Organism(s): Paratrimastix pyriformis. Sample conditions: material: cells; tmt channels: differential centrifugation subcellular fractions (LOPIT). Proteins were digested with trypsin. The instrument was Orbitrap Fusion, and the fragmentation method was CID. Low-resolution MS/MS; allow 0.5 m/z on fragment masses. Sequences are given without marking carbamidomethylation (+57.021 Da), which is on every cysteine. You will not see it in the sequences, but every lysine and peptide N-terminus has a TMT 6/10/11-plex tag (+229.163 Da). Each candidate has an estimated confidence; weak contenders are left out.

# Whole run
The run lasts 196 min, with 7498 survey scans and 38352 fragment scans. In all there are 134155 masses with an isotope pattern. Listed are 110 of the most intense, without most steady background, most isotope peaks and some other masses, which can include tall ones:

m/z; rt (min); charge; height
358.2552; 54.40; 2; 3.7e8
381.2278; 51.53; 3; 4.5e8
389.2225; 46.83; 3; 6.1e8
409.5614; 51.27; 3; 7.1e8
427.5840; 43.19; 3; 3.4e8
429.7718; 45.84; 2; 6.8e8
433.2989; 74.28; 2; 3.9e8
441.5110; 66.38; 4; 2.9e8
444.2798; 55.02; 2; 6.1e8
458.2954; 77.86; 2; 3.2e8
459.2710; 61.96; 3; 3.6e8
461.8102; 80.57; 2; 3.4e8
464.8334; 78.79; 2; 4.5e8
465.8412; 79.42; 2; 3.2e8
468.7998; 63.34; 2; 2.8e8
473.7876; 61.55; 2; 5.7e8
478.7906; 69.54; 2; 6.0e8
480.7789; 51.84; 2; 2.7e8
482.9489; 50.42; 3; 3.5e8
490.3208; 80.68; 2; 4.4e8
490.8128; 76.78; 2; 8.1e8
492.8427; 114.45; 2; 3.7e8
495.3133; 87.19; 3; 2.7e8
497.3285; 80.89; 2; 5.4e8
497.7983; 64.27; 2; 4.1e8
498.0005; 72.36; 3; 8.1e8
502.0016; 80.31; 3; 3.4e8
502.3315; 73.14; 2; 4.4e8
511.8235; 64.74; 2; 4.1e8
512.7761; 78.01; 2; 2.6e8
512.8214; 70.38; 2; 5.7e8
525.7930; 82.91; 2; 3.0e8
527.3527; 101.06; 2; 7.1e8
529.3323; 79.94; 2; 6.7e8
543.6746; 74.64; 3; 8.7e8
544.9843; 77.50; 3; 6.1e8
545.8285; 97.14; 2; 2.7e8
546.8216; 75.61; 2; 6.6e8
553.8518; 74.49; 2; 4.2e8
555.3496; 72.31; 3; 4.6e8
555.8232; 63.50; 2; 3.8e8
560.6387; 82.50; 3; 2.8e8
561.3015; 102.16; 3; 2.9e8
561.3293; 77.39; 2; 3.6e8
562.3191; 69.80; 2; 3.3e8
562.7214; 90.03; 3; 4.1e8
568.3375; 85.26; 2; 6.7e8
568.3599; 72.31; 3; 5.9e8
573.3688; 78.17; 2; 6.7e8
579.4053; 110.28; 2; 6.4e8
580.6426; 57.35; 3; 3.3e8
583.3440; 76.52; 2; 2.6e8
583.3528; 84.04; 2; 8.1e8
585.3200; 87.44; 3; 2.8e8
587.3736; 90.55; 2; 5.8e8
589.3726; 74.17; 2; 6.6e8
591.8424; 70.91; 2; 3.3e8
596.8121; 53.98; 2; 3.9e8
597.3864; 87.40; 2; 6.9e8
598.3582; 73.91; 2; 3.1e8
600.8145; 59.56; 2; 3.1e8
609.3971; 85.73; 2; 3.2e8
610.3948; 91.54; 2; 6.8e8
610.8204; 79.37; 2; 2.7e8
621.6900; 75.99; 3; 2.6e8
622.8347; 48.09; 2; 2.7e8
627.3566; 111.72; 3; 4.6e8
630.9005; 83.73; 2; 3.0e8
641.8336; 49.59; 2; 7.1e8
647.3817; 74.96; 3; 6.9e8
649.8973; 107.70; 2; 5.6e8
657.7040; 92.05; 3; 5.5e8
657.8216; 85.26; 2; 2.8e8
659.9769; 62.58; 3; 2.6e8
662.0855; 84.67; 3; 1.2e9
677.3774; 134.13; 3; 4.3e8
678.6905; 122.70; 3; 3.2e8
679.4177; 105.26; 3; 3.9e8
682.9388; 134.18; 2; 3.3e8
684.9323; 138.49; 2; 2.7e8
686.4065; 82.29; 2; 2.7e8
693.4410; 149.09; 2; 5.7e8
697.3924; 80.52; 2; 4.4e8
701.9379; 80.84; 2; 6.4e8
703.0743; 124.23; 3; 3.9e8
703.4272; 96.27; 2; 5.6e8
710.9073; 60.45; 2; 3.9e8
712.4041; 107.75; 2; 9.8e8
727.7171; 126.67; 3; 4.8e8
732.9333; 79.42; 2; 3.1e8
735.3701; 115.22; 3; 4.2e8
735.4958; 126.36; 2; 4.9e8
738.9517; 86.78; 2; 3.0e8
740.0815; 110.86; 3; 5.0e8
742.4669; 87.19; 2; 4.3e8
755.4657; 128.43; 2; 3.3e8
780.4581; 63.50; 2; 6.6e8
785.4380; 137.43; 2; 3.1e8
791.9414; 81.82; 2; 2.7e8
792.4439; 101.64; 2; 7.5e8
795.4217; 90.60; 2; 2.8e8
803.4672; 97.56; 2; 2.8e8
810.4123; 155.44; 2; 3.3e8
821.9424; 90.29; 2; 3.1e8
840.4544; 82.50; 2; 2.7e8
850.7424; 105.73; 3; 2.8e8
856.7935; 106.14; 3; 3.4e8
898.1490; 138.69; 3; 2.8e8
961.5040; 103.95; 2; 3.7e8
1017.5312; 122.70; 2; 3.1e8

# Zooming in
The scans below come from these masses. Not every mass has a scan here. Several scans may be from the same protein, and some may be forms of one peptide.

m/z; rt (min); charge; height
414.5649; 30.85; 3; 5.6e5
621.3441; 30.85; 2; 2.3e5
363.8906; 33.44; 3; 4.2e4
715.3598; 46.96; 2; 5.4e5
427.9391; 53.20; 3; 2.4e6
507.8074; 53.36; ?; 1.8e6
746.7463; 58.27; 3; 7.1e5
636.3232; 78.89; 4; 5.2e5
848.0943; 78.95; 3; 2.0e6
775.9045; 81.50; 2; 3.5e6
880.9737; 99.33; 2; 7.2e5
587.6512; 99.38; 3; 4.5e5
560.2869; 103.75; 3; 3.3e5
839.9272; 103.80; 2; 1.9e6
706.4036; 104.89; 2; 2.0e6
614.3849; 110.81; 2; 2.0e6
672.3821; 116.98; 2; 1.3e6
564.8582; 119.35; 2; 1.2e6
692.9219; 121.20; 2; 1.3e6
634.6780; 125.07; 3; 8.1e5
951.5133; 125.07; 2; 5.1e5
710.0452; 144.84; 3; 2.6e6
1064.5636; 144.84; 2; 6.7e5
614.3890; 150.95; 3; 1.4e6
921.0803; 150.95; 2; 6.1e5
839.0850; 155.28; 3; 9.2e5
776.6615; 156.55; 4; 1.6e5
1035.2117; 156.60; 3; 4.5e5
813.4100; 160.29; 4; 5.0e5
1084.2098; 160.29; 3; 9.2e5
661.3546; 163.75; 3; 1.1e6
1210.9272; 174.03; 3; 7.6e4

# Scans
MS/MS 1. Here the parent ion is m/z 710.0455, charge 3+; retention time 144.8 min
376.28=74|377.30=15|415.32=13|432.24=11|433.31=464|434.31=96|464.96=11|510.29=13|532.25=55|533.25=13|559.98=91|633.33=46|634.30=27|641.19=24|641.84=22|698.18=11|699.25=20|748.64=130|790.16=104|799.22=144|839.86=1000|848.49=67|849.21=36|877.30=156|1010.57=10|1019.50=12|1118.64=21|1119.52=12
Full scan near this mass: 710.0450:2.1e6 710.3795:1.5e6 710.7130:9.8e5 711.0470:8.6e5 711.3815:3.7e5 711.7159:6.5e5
Best candidate: GADLCCLVYDVTVGK
Confidence: 90%
Explained peaks: y1 376.28 | y2 433.31 | y3 532.25 | y4 633.33 | y7 1010.57 | b7 1019.50 | b8 1118.64 | b8++ 559.98 | b9++ 641.19 | b11++ 748.64 | b12++ 799.22 | b13++ 848.49 | b12-H2O++ 790.16 | b13-H2O++ 839.86 | b14++ or y13-H2O++ 877.30 | y1 13C 377.30 | y2 13C 434.31 | y3 13C 533.25 | b8 13C 1119.52

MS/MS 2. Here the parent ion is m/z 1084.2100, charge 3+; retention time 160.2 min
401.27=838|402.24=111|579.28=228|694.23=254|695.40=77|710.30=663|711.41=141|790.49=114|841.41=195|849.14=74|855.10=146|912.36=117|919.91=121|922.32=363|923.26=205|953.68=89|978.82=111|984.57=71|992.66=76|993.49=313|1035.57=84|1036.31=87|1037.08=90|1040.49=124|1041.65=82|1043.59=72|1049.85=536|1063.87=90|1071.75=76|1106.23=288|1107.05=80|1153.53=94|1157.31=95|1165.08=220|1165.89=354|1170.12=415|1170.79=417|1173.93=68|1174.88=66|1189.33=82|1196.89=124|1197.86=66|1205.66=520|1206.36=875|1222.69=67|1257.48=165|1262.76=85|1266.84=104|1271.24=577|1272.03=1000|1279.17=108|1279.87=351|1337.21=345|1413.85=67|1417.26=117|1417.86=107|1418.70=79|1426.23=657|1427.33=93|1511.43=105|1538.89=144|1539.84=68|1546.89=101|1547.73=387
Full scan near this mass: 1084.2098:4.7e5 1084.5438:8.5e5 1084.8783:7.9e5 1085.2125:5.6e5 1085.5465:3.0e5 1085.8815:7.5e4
Best candidate: SFDDLDNWKEEFLLQAMPPDPER
Confidence: 99%
Explained peaks: y3 401.27 | y6 710.30 | y7 841.41 | y8 912.36 | y9 1040.49 | y10 1153.53 | y11 1266.84 | y12 1413.85 | y17++ 1165.08 | y19++ 1279.17 | y22+++ 978.82 | b3 579.28 | b4 694.23 | b6 922.32 | b7 1036.31 | b9++ 790.49 | b10++ 855.10 | b11++ 919.91 | b13++ 1049.85 | b14++ 1106.23 | b15++ 1170.12 | b16++ 1205.66 | b17++ 1271.24 | b22++ 1538.89 | y3 13C 402.24 | b4 13C 695.40 | y6 13C 711.41 | b6 13C 923.26 | y9 13C 1041.65

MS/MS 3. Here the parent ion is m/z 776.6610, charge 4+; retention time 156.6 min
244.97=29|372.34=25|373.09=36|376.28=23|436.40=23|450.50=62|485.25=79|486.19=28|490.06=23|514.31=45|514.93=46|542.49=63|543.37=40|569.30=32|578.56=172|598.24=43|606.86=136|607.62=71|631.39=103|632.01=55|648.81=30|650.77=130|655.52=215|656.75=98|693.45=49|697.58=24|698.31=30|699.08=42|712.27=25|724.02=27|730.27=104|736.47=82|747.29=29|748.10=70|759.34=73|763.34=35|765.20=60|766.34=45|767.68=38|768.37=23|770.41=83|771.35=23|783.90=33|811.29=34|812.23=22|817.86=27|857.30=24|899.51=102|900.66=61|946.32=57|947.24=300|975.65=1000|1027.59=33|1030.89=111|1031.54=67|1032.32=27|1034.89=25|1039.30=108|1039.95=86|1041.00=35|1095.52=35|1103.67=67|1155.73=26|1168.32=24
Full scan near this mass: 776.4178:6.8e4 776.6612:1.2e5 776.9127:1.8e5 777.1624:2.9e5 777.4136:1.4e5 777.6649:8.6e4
Best candidate: AALGLDEQQGPDWVVQALGDPAFLAHR
Confidence: 99%
Explained peaks: y17+++ 631.39 | y18+++ 650.77 | y19++ 1039.30 | b2 372.34 | b3 485.25 | b4 542.49 | b5 655.52 | b6 770.41 | b7 899.51 | b8 1027.59 | b9 1155.73 | b9++ 578.56 | b10++ 606.86 | b3 13C 486.19 | b6 13C 771.35 | b7 13C 900.66

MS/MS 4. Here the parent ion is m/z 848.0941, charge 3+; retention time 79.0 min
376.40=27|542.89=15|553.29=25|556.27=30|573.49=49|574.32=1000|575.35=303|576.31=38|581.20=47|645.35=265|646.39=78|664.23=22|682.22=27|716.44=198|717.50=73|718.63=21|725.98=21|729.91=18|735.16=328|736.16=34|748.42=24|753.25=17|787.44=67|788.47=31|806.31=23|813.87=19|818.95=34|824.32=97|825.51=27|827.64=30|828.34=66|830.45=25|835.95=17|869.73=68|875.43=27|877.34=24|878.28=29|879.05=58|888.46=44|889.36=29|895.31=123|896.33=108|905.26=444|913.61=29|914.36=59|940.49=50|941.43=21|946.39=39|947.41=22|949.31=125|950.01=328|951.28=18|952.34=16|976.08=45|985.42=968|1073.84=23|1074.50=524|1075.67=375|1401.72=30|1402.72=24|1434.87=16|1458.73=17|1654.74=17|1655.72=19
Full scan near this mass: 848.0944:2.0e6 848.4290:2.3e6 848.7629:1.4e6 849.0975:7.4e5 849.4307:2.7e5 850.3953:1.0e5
Best candidate: TGEDDQAQPDDGPVTAAAPTK
Confidence: 99%
Explained peaks: y3 574.32 | y4 645.35 | y5 716.44 | y6 787.44 | y7 888.46 | y13++ 735.16 | b6 875.43 | b7 946.39 | b8 1074.50 | b14 1654.74 | b15++ 878.28 | b17++ 949.31 | b18++ 985.42 | y3-H2O 556.27 | y13-H2O++ 725.98 | b14-H2O++ 818.95 | b16-H2O++ 905.26 | b17-H2O++ 940.49 | b18-H2O++ 976.08 | y3 13C 575.35 | y4 13C 646.39 | y5 13C 717.50 | y6 13C 788.47 | y7 13C 889.36 | b7 13C 947.41 | b8 13C 1075.67 | b14 13C 1655.72

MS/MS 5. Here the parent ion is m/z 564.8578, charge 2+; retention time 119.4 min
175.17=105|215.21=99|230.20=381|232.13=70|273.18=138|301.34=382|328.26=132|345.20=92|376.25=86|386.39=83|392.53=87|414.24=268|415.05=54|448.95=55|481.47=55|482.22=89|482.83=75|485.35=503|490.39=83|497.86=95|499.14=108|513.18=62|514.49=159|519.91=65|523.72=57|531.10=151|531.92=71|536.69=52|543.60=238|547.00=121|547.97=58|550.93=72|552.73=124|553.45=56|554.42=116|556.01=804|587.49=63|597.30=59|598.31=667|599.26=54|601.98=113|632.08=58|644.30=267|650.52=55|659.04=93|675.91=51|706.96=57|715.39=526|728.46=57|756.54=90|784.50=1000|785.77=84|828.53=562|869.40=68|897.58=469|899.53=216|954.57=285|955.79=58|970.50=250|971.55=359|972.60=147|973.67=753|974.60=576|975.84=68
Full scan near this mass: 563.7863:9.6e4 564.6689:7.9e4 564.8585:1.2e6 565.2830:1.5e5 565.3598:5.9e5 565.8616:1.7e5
Best candidate: ALALWIGR
Confidence: 99%
Explained peaks: y1 175.17 | y2 232.13 | y3 345.20 | y5 644.30 | y6 715.39 | y7 828.53 | b1 301.34 | b2 414.24 | b3 485.35 | b4 598.31 | b5 784.50 | b6 897.58 | b7 954.57 | y3-NH3 328.26 | a1 273.18 | a2 386.39 | prec-H2O++ 556.01 | b2 13C 415.05 | b4 13C 599.26

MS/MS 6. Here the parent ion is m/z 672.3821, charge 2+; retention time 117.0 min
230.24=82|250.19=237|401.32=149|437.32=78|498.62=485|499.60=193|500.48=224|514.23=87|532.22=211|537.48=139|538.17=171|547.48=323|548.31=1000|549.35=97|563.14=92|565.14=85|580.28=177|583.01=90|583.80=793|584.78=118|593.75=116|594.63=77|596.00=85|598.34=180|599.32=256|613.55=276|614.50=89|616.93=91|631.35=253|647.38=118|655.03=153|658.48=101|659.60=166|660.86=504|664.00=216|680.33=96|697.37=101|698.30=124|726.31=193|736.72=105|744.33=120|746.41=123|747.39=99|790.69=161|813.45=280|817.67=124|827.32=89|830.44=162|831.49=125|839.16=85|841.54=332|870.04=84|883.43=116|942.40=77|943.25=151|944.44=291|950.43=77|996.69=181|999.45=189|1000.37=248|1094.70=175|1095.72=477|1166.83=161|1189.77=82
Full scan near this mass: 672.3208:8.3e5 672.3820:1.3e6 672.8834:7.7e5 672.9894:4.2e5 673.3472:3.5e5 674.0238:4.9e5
Best candidate: ATPVVGQLVAC
Confidence: 65%
Competing matches: something unlisted [35%]
Explained peaks: y2 250.19 | y6 647.38 | y7 746.41 | y9 942.40 | b4 598.34 | b5 697.37 | b9 1094.70 | b4-H2O 580.28

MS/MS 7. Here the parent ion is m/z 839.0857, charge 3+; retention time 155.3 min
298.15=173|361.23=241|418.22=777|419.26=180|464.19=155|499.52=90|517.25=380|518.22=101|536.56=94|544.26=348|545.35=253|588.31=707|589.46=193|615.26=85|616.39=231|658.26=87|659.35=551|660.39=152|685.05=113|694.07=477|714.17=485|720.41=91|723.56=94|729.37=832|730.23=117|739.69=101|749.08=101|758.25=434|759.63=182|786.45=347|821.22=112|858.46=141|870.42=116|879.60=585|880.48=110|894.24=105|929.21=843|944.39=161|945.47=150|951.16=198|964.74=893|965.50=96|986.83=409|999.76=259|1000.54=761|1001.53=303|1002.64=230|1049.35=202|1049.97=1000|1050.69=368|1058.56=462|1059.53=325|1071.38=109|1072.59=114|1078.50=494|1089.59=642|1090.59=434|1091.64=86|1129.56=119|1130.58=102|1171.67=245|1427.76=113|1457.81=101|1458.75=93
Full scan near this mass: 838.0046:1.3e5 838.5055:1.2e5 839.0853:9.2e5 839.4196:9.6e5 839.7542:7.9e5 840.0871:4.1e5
Best candidate: EAWLECAPEAAGGWVAAVGWR
Confidence: 99%
Explained peaks: y2 361.23 | y3 418.22 | y4 517.25 | y5 588.31 | y6 659.35 | y8 944.39 | y9 1001.53 | y10 1058.56 | y11 1129.56 | y14++ 714.17 | y17++ 894.24 | b3 616.39 | b5 858.46 | b7 1089.59 | b9++ 658.26 | b10++ 694.07 | b11 1457.81 | b13++ 786.45 | b14++ 879.60 | b15++ 929.21 | b16++ 964.74 | b18++ 1049.97 | b19++ 1078.50 | b10-H2O++ 685.05 | b11-H2O++ 720.41 | b14-H2O++ 870.42 | b4 or b11++ 729.37 | b12-H2O++ or y15++ 749.08 | b12++ or y7 758.25 | y3 13C 419.26 | y4 13C 518.22 | y5 13C 589.46 | y6 13C 660.39 | y9 13C 1002.64 | y10 13C 1059.53 | b7 13C 1090.59 | y11 13C 1130.58 | b11 13C 1458.75

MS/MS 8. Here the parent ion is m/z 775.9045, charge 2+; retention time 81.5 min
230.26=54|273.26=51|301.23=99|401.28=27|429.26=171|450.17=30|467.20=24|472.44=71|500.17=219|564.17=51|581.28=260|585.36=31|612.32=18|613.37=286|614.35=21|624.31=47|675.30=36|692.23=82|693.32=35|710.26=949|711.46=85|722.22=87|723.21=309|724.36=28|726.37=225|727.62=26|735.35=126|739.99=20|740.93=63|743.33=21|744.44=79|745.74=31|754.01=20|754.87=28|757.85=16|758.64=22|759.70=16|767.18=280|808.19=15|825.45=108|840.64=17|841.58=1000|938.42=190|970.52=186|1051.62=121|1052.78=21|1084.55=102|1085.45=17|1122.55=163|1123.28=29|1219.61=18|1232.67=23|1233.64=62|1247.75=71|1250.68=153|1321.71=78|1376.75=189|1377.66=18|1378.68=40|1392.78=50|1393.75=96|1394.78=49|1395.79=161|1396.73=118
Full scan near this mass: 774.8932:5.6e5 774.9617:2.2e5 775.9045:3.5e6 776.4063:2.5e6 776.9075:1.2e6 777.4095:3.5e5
Best candidate: AQAILDENYER
Confidence: 99%
Explained peaks: y3 467.20 | y4 581.28 | y5 710.26 | y6 825.45 | y7 938.42 | y8 1051.62 | y9 1122.55 | y10 1250.68 | b1 301.23 | b2 429.26 | b3 500.17 | b4 613.37 | b5 726.37 | b6 841.58 | b7 970.52 | b8 1084.55 | b9 1247.75 | b10 1376.75 | y3-NH3 450.17 | y4-NH3 564.17 | y5-H2O 692.23 | y10-H2O 1232.67 | y10-NH3 1233.64 | a1 273.26 | a2 401.28 | a3 472.44 | a4 585.36 | prec-H2O++ 767.18 | b4 13C 614.35 | y5 13C 711.46 | y8 13C 1052.78 | b8 13C 1085.45 | b10 13C 1377.66

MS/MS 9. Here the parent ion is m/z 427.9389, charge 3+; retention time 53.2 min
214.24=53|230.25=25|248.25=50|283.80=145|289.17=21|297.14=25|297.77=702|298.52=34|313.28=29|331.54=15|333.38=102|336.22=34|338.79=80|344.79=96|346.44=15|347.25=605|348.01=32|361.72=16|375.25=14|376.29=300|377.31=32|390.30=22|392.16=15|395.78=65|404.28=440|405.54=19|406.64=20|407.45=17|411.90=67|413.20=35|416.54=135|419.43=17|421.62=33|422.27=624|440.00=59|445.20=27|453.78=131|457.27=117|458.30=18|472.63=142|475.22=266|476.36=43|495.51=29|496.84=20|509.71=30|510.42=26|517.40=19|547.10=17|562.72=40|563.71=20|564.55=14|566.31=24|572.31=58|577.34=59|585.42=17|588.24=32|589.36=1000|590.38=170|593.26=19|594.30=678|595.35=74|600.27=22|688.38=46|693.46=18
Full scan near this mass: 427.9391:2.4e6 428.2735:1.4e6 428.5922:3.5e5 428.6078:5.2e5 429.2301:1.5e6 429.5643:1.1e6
Best candidate: INHVNVK
Confidence: 98%
Explained peaks: y1 376.29 | y2 475.22 | y3 589.36 | y4 688.38 | y4++ 344.79 | y5++ 413.20 | b2 457.27 | b3 594.30 | b3++ 297.77 | b4++ 347.25 | b5++ 404.28 | b6++ 453.78 | y3-NH3 572.31 | b3-NH3 577.34 | a3 566.31 | prec-H2O+++ 422.27 | y1 13C 377.31 | b2 13C 458.30 | y2 13C 476.36 | y3 13C 590.38 | b3 13C 595.35

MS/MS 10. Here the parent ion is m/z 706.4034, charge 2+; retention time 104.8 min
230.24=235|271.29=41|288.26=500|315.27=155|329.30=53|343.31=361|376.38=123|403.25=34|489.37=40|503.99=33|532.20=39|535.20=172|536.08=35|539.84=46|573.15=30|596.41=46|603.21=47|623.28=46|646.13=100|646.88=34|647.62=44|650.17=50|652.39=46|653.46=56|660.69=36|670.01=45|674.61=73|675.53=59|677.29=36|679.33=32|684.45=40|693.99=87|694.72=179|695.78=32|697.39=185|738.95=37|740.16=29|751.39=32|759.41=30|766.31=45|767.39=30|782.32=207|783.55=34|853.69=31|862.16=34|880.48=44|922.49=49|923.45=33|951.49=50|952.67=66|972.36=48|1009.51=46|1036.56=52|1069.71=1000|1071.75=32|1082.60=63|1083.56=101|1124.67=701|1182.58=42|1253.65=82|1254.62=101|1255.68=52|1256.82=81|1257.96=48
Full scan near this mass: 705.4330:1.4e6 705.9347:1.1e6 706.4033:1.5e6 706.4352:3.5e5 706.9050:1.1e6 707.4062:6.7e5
Best candidate: LPPLTEEDLR
Confidence: 99%
Explained peaks: y2 288.26 | y3 403.25 | y4 532.20 | y9 1069.71 | y9++ 535.20 | b1 343.31 | b5 751.39 | b6 880.48 | b7 1009.51 | b8 1124.67 | y2-NH3 271.29 | a1 315.27 | prec-H2O++ 697.39

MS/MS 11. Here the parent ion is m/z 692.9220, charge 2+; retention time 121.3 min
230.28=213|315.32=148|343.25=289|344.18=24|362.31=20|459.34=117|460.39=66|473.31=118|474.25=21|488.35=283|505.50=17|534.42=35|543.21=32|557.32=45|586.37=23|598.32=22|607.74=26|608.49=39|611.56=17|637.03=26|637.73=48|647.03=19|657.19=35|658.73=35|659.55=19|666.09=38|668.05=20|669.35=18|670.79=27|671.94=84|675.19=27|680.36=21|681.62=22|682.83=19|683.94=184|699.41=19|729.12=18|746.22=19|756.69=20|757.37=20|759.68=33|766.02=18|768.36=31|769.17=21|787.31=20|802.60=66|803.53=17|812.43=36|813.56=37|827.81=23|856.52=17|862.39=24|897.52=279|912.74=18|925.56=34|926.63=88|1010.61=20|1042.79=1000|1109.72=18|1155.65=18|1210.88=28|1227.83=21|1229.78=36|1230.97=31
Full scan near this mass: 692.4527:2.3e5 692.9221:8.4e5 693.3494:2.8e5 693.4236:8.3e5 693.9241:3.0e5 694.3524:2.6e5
Best candidate: IPSAALDLVTR
Confidence: 99%
Explained peaks: y4 488.35 | y9++ 473.31 | y10 1042.79 | b1 343.25 | b4 598.32 | b7 897.52 | b8 1010.61 | b9 1109.72 | b10 1210.88 | y5-NH3 586.37 | a1 315.32 | prec-H2O++ 683.94

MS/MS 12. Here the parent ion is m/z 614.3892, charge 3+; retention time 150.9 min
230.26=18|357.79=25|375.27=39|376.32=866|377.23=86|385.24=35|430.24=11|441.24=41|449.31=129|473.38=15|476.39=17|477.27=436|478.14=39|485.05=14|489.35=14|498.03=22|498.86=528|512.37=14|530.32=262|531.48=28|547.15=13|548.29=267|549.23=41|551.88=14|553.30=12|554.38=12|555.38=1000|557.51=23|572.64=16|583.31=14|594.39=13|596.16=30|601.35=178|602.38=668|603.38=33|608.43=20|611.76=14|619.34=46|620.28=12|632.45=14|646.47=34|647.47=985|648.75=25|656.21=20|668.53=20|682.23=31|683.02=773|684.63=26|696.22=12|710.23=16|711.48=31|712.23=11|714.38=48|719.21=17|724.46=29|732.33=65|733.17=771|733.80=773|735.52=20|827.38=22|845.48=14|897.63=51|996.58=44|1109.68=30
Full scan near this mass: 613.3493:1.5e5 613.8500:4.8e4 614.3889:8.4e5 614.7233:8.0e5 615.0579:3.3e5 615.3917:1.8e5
Best candidate: SLPELQVLLAATK
Confidence: 99%
Explained peaks: y1 376.32 | y2 477.27 | y3 548.29 | y4 619.34 | y5 732.33 | y6 845.48 | b6 897.63 | b6++ 449.31 | b7 996.58 | b7++ 498.86 | b8 1109.68 | b8++ 555.38 | b10++ 647.47 | b11++ 683.02 | b12++ 733.80 | y3-H2O 530.32 | y4-H2O 601.35 | y5-H2O 714.38 | b12-H2O++ 724.46 | prec-H2O+++ 608.43 | y1 13C 377.23 | y2 13C 478.14 | y3-H2O 13C 531.48 | y3 13C 549.23 | y4 13C 620.28

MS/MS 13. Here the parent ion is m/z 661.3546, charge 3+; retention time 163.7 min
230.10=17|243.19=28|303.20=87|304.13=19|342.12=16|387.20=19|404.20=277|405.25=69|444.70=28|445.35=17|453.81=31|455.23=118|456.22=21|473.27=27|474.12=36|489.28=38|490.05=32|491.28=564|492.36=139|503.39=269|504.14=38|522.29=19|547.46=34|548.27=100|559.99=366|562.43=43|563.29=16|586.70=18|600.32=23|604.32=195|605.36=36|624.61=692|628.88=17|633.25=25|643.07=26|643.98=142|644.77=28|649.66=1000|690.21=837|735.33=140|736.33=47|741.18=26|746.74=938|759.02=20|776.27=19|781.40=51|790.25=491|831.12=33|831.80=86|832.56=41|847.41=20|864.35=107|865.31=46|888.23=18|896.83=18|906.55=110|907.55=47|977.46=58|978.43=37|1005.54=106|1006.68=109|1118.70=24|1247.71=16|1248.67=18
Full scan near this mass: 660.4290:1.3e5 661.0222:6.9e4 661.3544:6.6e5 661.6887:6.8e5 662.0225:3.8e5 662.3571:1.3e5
Best candidate: LEEASFVIEMLSTQR
Confidence: 99%
Explained peaks: y2 303.20 | y3 404.20 | y4 491.28 | y5 604.32 | y6 735.33 | y7 864.35 | y8 977.46 | y8++ 489.28 | b6 906.55 | b7 1005.54 | b7++ 503.39 | b8 1118.70 | b8++ 559.99 | b9 1247.71 | b9++ 624.61 | b10++ 690.21 | b11++ 746.74 | b12++ 790.25 | y4-H2O 473.27 | y4-NH3 474.12 | b2-NH3 455.23 | y3 13C 405.25 | b2-NH3 13C 456.22 | y4 13C 492.36 | y5 13C 605.36 | y6 13C 736.33 | y7 13C 865.31 | b6 13C 907.55 | y8 13C 978.43

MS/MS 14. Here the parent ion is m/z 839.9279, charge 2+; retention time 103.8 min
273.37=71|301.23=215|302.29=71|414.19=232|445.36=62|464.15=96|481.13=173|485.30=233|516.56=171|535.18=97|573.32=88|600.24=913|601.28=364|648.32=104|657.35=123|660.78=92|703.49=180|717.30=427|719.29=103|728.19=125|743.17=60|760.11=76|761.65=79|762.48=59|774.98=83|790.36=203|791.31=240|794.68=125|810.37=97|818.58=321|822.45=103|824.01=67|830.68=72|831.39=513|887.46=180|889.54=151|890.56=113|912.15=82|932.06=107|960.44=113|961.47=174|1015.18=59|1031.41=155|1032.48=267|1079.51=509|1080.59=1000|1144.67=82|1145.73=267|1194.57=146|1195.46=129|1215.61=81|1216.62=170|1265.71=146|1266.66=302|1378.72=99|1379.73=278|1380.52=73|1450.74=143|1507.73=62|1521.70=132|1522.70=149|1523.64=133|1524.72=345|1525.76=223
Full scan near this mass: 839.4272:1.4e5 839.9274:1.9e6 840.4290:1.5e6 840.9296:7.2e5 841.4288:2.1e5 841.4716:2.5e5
Best candidate: ALADCEAALATMGR
Confidence: 99%
Explained peaks: y4 464.15 | y5 535.18 | y6 648.32 | y7 719.29 | y8 790.36 | y10 1079.51 | y11 1194.57 | y13 1378.72 | b1 301.23 | b2 414.19 | b3 485.30 | b4 600.24 | b7 960.44 | b8 1031.41 | b9 1144.67 | b10 1215.61 | prec-H2O++ 830.68 | b4 13C 601.28 | y11 13C 1195.46

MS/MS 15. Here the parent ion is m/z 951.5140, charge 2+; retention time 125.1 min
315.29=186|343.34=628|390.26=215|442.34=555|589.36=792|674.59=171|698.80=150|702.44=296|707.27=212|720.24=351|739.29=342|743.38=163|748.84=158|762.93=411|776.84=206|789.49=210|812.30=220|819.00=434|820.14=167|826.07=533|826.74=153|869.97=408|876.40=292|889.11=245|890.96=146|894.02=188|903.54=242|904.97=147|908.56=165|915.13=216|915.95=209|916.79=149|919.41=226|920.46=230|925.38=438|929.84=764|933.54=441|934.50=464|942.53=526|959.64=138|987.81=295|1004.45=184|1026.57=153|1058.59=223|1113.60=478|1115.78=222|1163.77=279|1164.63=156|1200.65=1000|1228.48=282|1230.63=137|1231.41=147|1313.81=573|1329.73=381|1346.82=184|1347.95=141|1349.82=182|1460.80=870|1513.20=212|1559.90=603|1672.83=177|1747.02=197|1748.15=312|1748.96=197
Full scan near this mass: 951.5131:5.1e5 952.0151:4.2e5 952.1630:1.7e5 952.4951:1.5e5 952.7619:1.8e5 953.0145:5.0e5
Best candidate: LVFLSSTVSGYEGTGR
Confidence: 99%
Explained peaks: y4 390.26 | y7 739.29 | y8 826.07 | y9 925.38 | y10 1026.57 | y11 1113.60 | y12 1200.65 | y13 1313.81 | y14 1460.80 | y15 1559.90 | b1 343.34 | b2 442.34 | b3 589.36 | b4 702.44 | b5 789.49 | b6 876.40 | b9 1163.77 | b7-H2O 959.64 | b8-H2O 1058.59 | a1 315.29 | a4 674.59 | prec-H2O++ 942.53 | b9 13C 1164.63

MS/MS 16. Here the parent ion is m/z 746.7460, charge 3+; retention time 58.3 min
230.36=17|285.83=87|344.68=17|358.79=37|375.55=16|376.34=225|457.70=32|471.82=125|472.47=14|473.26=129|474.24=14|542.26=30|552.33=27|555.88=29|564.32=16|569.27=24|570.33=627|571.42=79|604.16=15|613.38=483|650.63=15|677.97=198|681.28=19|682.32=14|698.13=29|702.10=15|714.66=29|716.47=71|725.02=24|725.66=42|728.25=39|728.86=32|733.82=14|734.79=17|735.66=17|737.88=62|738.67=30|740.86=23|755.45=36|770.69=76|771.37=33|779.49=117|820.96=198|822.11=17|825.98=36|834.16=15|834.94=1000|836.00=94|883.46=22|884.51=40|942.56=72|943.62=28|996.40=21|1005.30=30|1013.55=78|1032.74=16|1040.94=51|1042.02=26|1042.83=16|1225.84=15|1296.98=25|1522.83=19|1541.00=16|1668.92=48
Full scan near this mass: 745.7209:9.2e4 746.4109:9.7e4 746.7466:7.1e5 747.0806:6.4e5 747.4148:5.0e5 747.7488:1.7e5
Best candidate: KEPEPADEEGQPPK
Confidence: 99%
Explained peaks: y1 376.34 | y2 473.26 | y3 570.33 | y3++ 285.83 | y5 755.45 | y6 884.51 | y7 1013.55 | b2 716.47 | b2++ 358.79 | b4 942.56 | b4++ 471.82 | b7++ 613.38 | b8++ 677.97 | b10++ 771.37 | b11 1668.92 | b11++ 834.94 | b12++ 883.46 | y3-H2O 552.33 | b11-H2O++ 825.98 | prec-H2O+++ 740.86 | y2 13C 474.24 | y3 13C 571.42 | b4 13C 943.62

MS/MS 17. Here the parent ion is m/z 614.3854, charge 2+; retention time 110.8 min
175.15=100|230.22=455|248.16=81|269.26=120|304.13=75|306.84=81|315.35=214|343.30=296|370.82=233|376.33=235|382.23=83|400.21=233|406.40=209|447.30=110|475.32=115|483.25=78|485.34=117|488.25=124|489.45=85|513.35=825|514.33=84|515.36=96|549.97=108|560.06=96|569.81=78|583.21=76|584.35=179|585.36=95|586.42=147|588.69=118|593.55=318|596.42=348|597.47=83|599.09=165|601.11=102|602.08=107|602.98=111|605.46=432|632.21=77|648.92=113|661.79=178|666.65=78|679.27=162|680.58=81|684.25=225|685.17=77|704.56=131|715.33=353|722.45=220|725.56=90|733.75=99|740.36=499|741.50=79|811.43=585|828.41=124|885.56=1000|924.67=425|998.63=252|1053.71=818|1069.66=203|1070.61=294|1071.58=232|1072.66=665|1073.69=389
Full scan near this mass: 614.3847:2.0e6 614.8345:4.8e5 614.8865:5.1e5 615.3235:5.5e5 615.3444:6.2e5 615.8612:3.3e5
Best candidate: LGLVQALER
Confidence: 99%
Explained peaks: y1 175.15 | y2 304.13 | y4 488.25 | y6 715.33 | y7 828.41 | y8 885.56 | b1 343.30 | b2 400.21 | b3 513.35 | b5 740.36 | b6 811.43 | b7 924.67 | b8 1053.71 | b2-H2O 382.23 | b5-H2O 722.45 | a1 315.35 | a3 485.34 | prec-H2O++ 605.46 | b3 13C 514.33 | b5 13C 741.50

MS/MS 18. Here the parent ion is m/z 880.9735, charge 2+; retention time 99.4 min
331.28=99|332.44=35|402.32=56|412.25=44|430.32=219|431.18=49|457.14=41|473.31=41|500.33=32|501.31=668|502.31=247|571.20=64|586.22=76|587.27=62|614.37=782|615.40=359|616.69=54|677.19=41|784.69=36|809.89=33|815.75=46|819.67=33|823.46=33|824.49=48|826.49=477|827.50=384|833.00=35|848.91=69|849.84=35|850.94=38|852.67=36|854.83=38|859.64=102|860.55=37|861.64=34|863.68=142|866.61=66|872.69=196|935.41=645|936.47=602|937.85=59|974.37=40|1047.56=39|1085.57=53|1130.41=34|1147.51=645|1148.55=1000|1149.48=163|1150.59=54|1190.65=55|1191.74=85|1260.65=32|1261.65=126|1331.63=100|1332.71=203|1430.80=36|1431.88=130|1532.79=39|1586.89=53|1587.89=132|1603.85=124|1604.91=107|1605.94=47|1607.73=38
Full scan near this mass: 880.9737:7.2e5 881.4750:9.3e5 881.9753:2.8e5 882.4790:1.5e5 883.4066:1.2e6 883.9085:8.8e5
Best candidate: TVAIPDGYGSPAIDR
Confidence: 98%
Explained peaks: y5 571.20 | y9 935.41 | y11 1147.51 | y12 1260.65 | y13 1331.63 | y14 1430.80 | b1 331.28 | b2 430.32 | b3 501.31 | b4 614.37 | b6 826.49 | b10 1190.65 | b14 1586.89 | y4-NH3 457.14 | y11-NH3 1130.41 | b2-H2O 412.25 | b9-H2O 1085.57 | a2 402.32 | a3 473.31 | b2 13C 431.18 | b3 13C 502.31 | b4 13C 615.40

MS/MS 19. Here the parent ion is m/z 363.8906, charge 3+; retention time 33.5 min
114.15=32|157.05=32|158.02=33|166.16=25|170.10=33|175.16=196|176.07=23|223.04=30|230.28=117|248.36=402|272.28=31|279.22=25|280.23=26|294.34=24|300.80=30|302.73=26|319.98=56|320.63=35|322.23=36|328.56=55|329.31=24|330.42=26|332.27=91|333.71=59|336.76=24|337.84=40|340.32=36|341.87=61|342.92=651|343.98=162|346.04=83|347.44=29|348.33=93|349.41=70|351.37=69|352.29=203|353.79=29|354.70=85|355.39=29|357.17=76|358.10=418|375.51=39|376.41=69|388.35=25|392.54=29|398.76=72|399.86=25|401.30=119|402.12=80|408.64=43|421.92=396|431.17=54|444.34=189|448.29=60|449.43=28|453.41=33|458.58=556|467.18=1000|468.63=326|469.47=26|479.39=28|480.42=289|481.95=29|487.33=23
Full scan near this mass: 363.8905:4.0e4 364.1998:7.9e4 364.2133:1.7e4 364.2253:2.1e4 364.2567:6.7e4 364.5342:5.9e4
Best candidate: no confident match

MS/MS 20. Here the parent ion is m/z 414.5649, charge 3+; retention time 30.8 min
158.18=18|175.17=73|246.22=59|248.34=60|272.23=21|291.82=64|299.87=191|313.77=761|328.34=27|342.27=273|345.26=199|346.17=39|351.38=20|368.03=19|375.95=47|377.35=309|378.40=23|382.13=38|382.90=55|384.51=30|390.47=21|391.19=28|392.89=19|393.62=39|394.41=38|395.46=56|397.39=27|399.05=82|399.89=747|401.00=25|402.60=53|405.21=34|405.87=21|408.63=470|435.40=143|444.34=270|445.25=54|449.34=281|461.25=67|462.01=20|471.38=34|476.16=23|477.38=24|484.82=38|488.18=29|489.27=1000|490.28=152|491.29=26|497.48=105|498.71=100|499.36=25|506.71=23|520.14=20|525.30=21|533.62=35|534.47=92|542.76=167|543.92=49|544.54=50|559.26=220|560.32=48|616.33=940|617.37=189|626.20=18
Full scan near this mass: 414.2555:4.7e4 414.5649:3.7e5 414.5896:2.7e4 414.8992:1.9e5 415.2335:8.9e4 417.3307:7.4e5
Best candidate: TSAHGDVVAR
Confidence: 99%
Explained peaks: y1 175.17 | y2 246.22 | y3 345.26 | y4 444.34 | y5 559.26 | y6 616.33 | y7++ 377.35 | b3 489.27 | b4++ 313.77 | b5++ 342.27 | b6++ 399.89 | b7++ 449.34 | b9++ 534.47 | y6-H2O++ 299.87 | prec-H2O+++ 408.63 | y4 13C 445.25 | b3 13C 490.28 | y5 13C 560.32 | y6 13C 617.37

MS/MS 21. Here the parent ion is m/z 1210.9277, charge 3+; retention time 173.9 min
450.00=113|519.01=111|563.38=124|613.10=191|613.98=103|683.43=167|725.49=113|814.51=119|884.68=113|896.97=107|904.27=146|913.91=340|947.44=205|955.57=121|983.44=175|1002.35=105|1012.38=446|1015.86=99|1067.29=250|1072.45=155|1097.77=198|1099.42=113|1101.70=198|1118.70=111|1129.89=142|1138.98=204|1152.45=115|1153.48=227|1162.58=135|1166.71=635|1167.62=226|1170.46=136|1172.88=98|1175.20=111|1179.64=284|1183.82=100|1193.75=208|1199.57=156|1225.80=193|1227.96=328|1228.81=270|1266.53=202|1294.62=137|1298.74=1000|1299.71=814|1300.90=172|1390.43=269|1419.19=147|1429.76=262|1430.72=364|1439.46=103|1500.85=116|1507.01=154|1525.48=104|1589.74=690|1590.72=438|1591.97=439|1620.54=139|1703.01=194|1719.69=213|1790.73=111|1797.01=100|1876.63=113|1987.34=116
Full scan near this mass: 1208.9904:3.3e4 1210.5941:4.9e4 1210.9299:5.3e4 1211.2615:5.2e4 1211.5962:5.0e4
Best candidate: VSFPLGLVGGAAPASDGTTLCPYWADLAYCDR selected as M+1
Confidence: 90%
Explained peaks: y8 983.44 | y11 1429.76 | y12 1589.74 | y13 1703.01 | y20++ 1166.71 | y23++ 1266.53 | y24++ 1294.62 | b3 563.38 | b11 1227.96 | b12 1298.74 | b18++ 913.91 | y29-H2O++ 1525.48 | b20-H2O++ 1012.38 | b31-H2O++ 1719.69 | b11 13C 1228.81 | b12 13C 1299.71 | y12 13C 1590.72

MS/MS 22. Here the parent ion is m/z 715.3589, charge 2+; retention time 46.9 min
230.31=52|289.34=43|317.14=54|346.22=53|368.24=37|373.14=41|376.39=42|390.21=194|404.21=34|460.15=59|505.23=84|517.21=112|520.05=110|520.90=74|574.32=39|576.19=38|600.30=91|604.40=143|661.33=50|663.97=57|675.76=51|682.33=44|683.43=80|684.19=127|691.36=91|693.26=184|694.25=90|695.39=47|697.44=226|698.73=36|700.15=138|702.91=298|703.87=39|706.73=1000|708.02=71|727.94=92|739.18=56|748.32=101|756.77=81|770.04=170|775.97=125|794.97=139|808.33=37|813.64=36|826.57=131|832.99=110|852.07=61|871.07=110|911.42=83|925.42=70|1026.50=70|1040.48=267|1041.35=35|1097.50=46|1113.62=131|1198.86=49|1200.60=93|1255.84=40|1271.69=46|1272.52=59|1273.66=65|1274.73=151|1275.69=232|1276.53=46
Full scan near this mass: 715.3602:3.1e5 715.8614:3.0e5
Compared with scan 15, the neutral mass is about 472.31 Da lighter. The peaks in common include scan 15's y4, y8, y9, y10 and y11. Moved by the same mass: that scan's b5 to 317.14 (b1 here), b6 to 404.21 (b2 here), b9 to 691.36 (b5 here).
Best candidate: SSTVSGYEGTGR
Confidence: 99%
Explained peaks: y4 390.21 | y6 682.33 | y8 826.57 | y9 925.42 | y10 1026.50 | y11 1113.62 | b1 317.14 | b2 404.21 | b3 505.23 | b4 604.40 | b5 691.36 | b6 748.32 | b7 911.42 | b8 1040.48 | b9 1097.50 | y4-NH3 373.14 | y8-H2O 808.33 | a1 289.34 | a2 376.39 | prec-H2O++ 706.73 | b8 13C 1041.35

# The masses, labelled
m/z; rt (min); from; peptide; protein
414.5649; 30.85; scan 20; TSAHGDVVAR; RNA cytidine acetyltransferase (A0ABQ8UW18)
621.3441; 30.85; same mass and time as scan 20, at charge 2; TSAHGDVVAR; RNA cytidine acetyltransferase (A0ABQ8UW18)
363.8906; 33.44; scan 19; no label; -
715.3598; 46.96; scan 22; SSTVSGYEGTGR; RNA cytidine acetyltransferase (A0ABQ8UW18)
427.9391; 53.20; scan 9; INHVNVK; Adenylate kinase 7 (A0ABQ8UMS1)
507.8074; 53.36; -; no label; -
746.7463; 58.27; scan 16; KEPEPADEEGQPPK; Adenylate kinase 7 (A0ABQ8UMS1)
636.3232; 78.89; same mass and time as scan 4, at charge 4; TGEDDQAQPDDGPVTAAAPTK; Adenylate kinase 7 (A0ABQ8UMS1)
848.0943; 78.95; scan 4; TGEDDQAQPDDGPVTAAAPTK; Adenylate kinase 7 (A0ABQ8UMS1)
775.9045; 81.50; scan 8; AQAILDENYER; Nucleolar pre-ribosomal-associated protein 1 (A0ABQ8UR54)
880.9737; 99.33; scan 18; TVAIPDGYGSPAIDR; Versican core protein (A0ABQ8UJ07)
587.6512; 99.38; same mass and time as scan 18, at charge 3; TVAIPDGYGSPAIDR; Versican core protein (A0ABQ8UJ07)
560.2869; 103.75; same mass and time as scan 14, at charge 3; ALADCEAALATMGR; Nucleolar pre-ribosomal-associated protein 1 (A0ABQ8UR54)
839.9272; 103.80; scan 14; ALADCEAALATMGR; Nucleolar pre-ribosomal-associated protein 1 (A0ABQ8UR54)
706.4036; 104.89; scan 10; LPPLTEEDLR; Adenylate kinase 7 (A0ABQ8UMS1)
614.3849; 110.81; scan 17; LGLVQALER; Nucleolar pre-ribosomal-associated protein 1 (A0ABQ8UR54)
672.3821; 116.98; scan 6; ATPVVGQLVAC (uncertain); RNA cytidine acetyltransferase (A0ABQ8UW18), if the peptide is right
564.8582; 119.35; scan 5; ALALWIGR; Nucleolar pre-ribosomal-associated protein 1 (A0ABQ8UR54)
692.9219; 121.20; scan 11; IPSAALDLVTR; Nucleolar pre-ribosomal-associated protein 1 (A0ABQ8UR54)
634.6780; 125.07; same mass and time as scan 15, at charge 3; LVFLSSTVSGYEGTGR; RNA cytidine acetyltransferase (A0ABQ8UW18)
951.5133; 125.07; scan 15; LVFLSSTVSGYEGTGR; RNA cytidine acetyltransferase (A0ABQ8UW18)
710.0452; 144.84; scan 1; GADLCCLVYDVTVGK; Ras-related protein Rab-7A (A0ABQ8UVA7)
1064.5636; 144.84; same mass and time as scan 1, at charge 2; GADLCCLVYDVTVGK; Ras-related protein Rab-7A (A0ABQ8UVA7)
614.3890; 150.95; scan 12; SLPELQVLLAATK; Nucleolar pre-ribosomal-associated protein 1 (A0ABQ8UR54)
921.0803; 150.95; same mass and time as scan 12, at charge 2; SLPELQVLLAATK; Nucleolar pre-ribosomal-associated protein 1 (A0ABQ8UR54)
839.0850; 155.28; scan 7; EAWLECAPEAAGGWVAAVGWR; Versican core protein (A0ABQ8UJ07)
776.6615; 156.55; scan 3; AALGLDEQQGPDWVVQALGDPAFLAHR; Nucleolar pre-ribosomal-associated protein 1 (A0ABQ8UR54)
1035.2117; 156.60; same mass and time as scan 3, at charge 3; AALGLDEQQGPDWVVQALGDPAFLAHR; Nucleolar pre-ribosomal-associated protein 1 (A0ABQ8UR54)
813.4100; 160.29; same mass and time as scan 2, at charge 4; SFDDLDNWKEEFLLQAMPPDPER; Ras-related protein Rab-7A (A0ABQ8UVA7)
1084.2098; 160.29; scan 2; SFDDLDNWKEEFLLQAMPPDPER; Ras-related protein Rab-7A (A0ABQ8UVA7)
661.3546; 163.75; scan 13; LEEASFVIEMLSTQR; Adenylate kinase 7 (A0ABQ8UMS1)
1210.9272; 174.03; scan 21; VSFPLGLVGGAAPASDGTTLCPYWADLAYCDR selected as M+1; Versican core protein (A0ABQ8UJ07)

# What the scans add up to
- Scans 1 and 2: 2 peptides of Ras-related protein Rab-7A (PAPYR_280, A0ABQ8UVA7). These scans cover residues 125-162 of its 247 residues.
- Scans 3, 5, 8, 11, 12, 14 and 17: 7 peptides of Nucleolar pre-ribosomal-associated protein 1 (PAPYR_2787, A0ABQ8UR54). These scans cover residues 232-244, 1401-1408, 1624-1632, 1751-1777, 1887-1897, 2120-2130 and 2233-2246 of its 2283 residues.
- Scans 4, 9, 10, 13 and 16: 5 peptides of Adenylate kinase 7 (PAPYR_3531, A0ABQ8UMS1). These scans cover residues 75-89, 111-134, 366-372 and 430-450 of its 667 residues.
- Scans 7, 18 and 21: 3 peptides of Versican core protein (PAPYR_7344, A0ABQ8UJ07). These scans cover residues 67-81, 2632-2652 and 2702-2733 of its 2744 residues.
- Scans 15, 20 and 22: 3 peptides of RNA cytidine acetyltransferase (PAPYR_794, A0ABQ8UW18). These scans cover residues 127-136 and 397-412 of its 647 residues. Scan 6 may belong here too.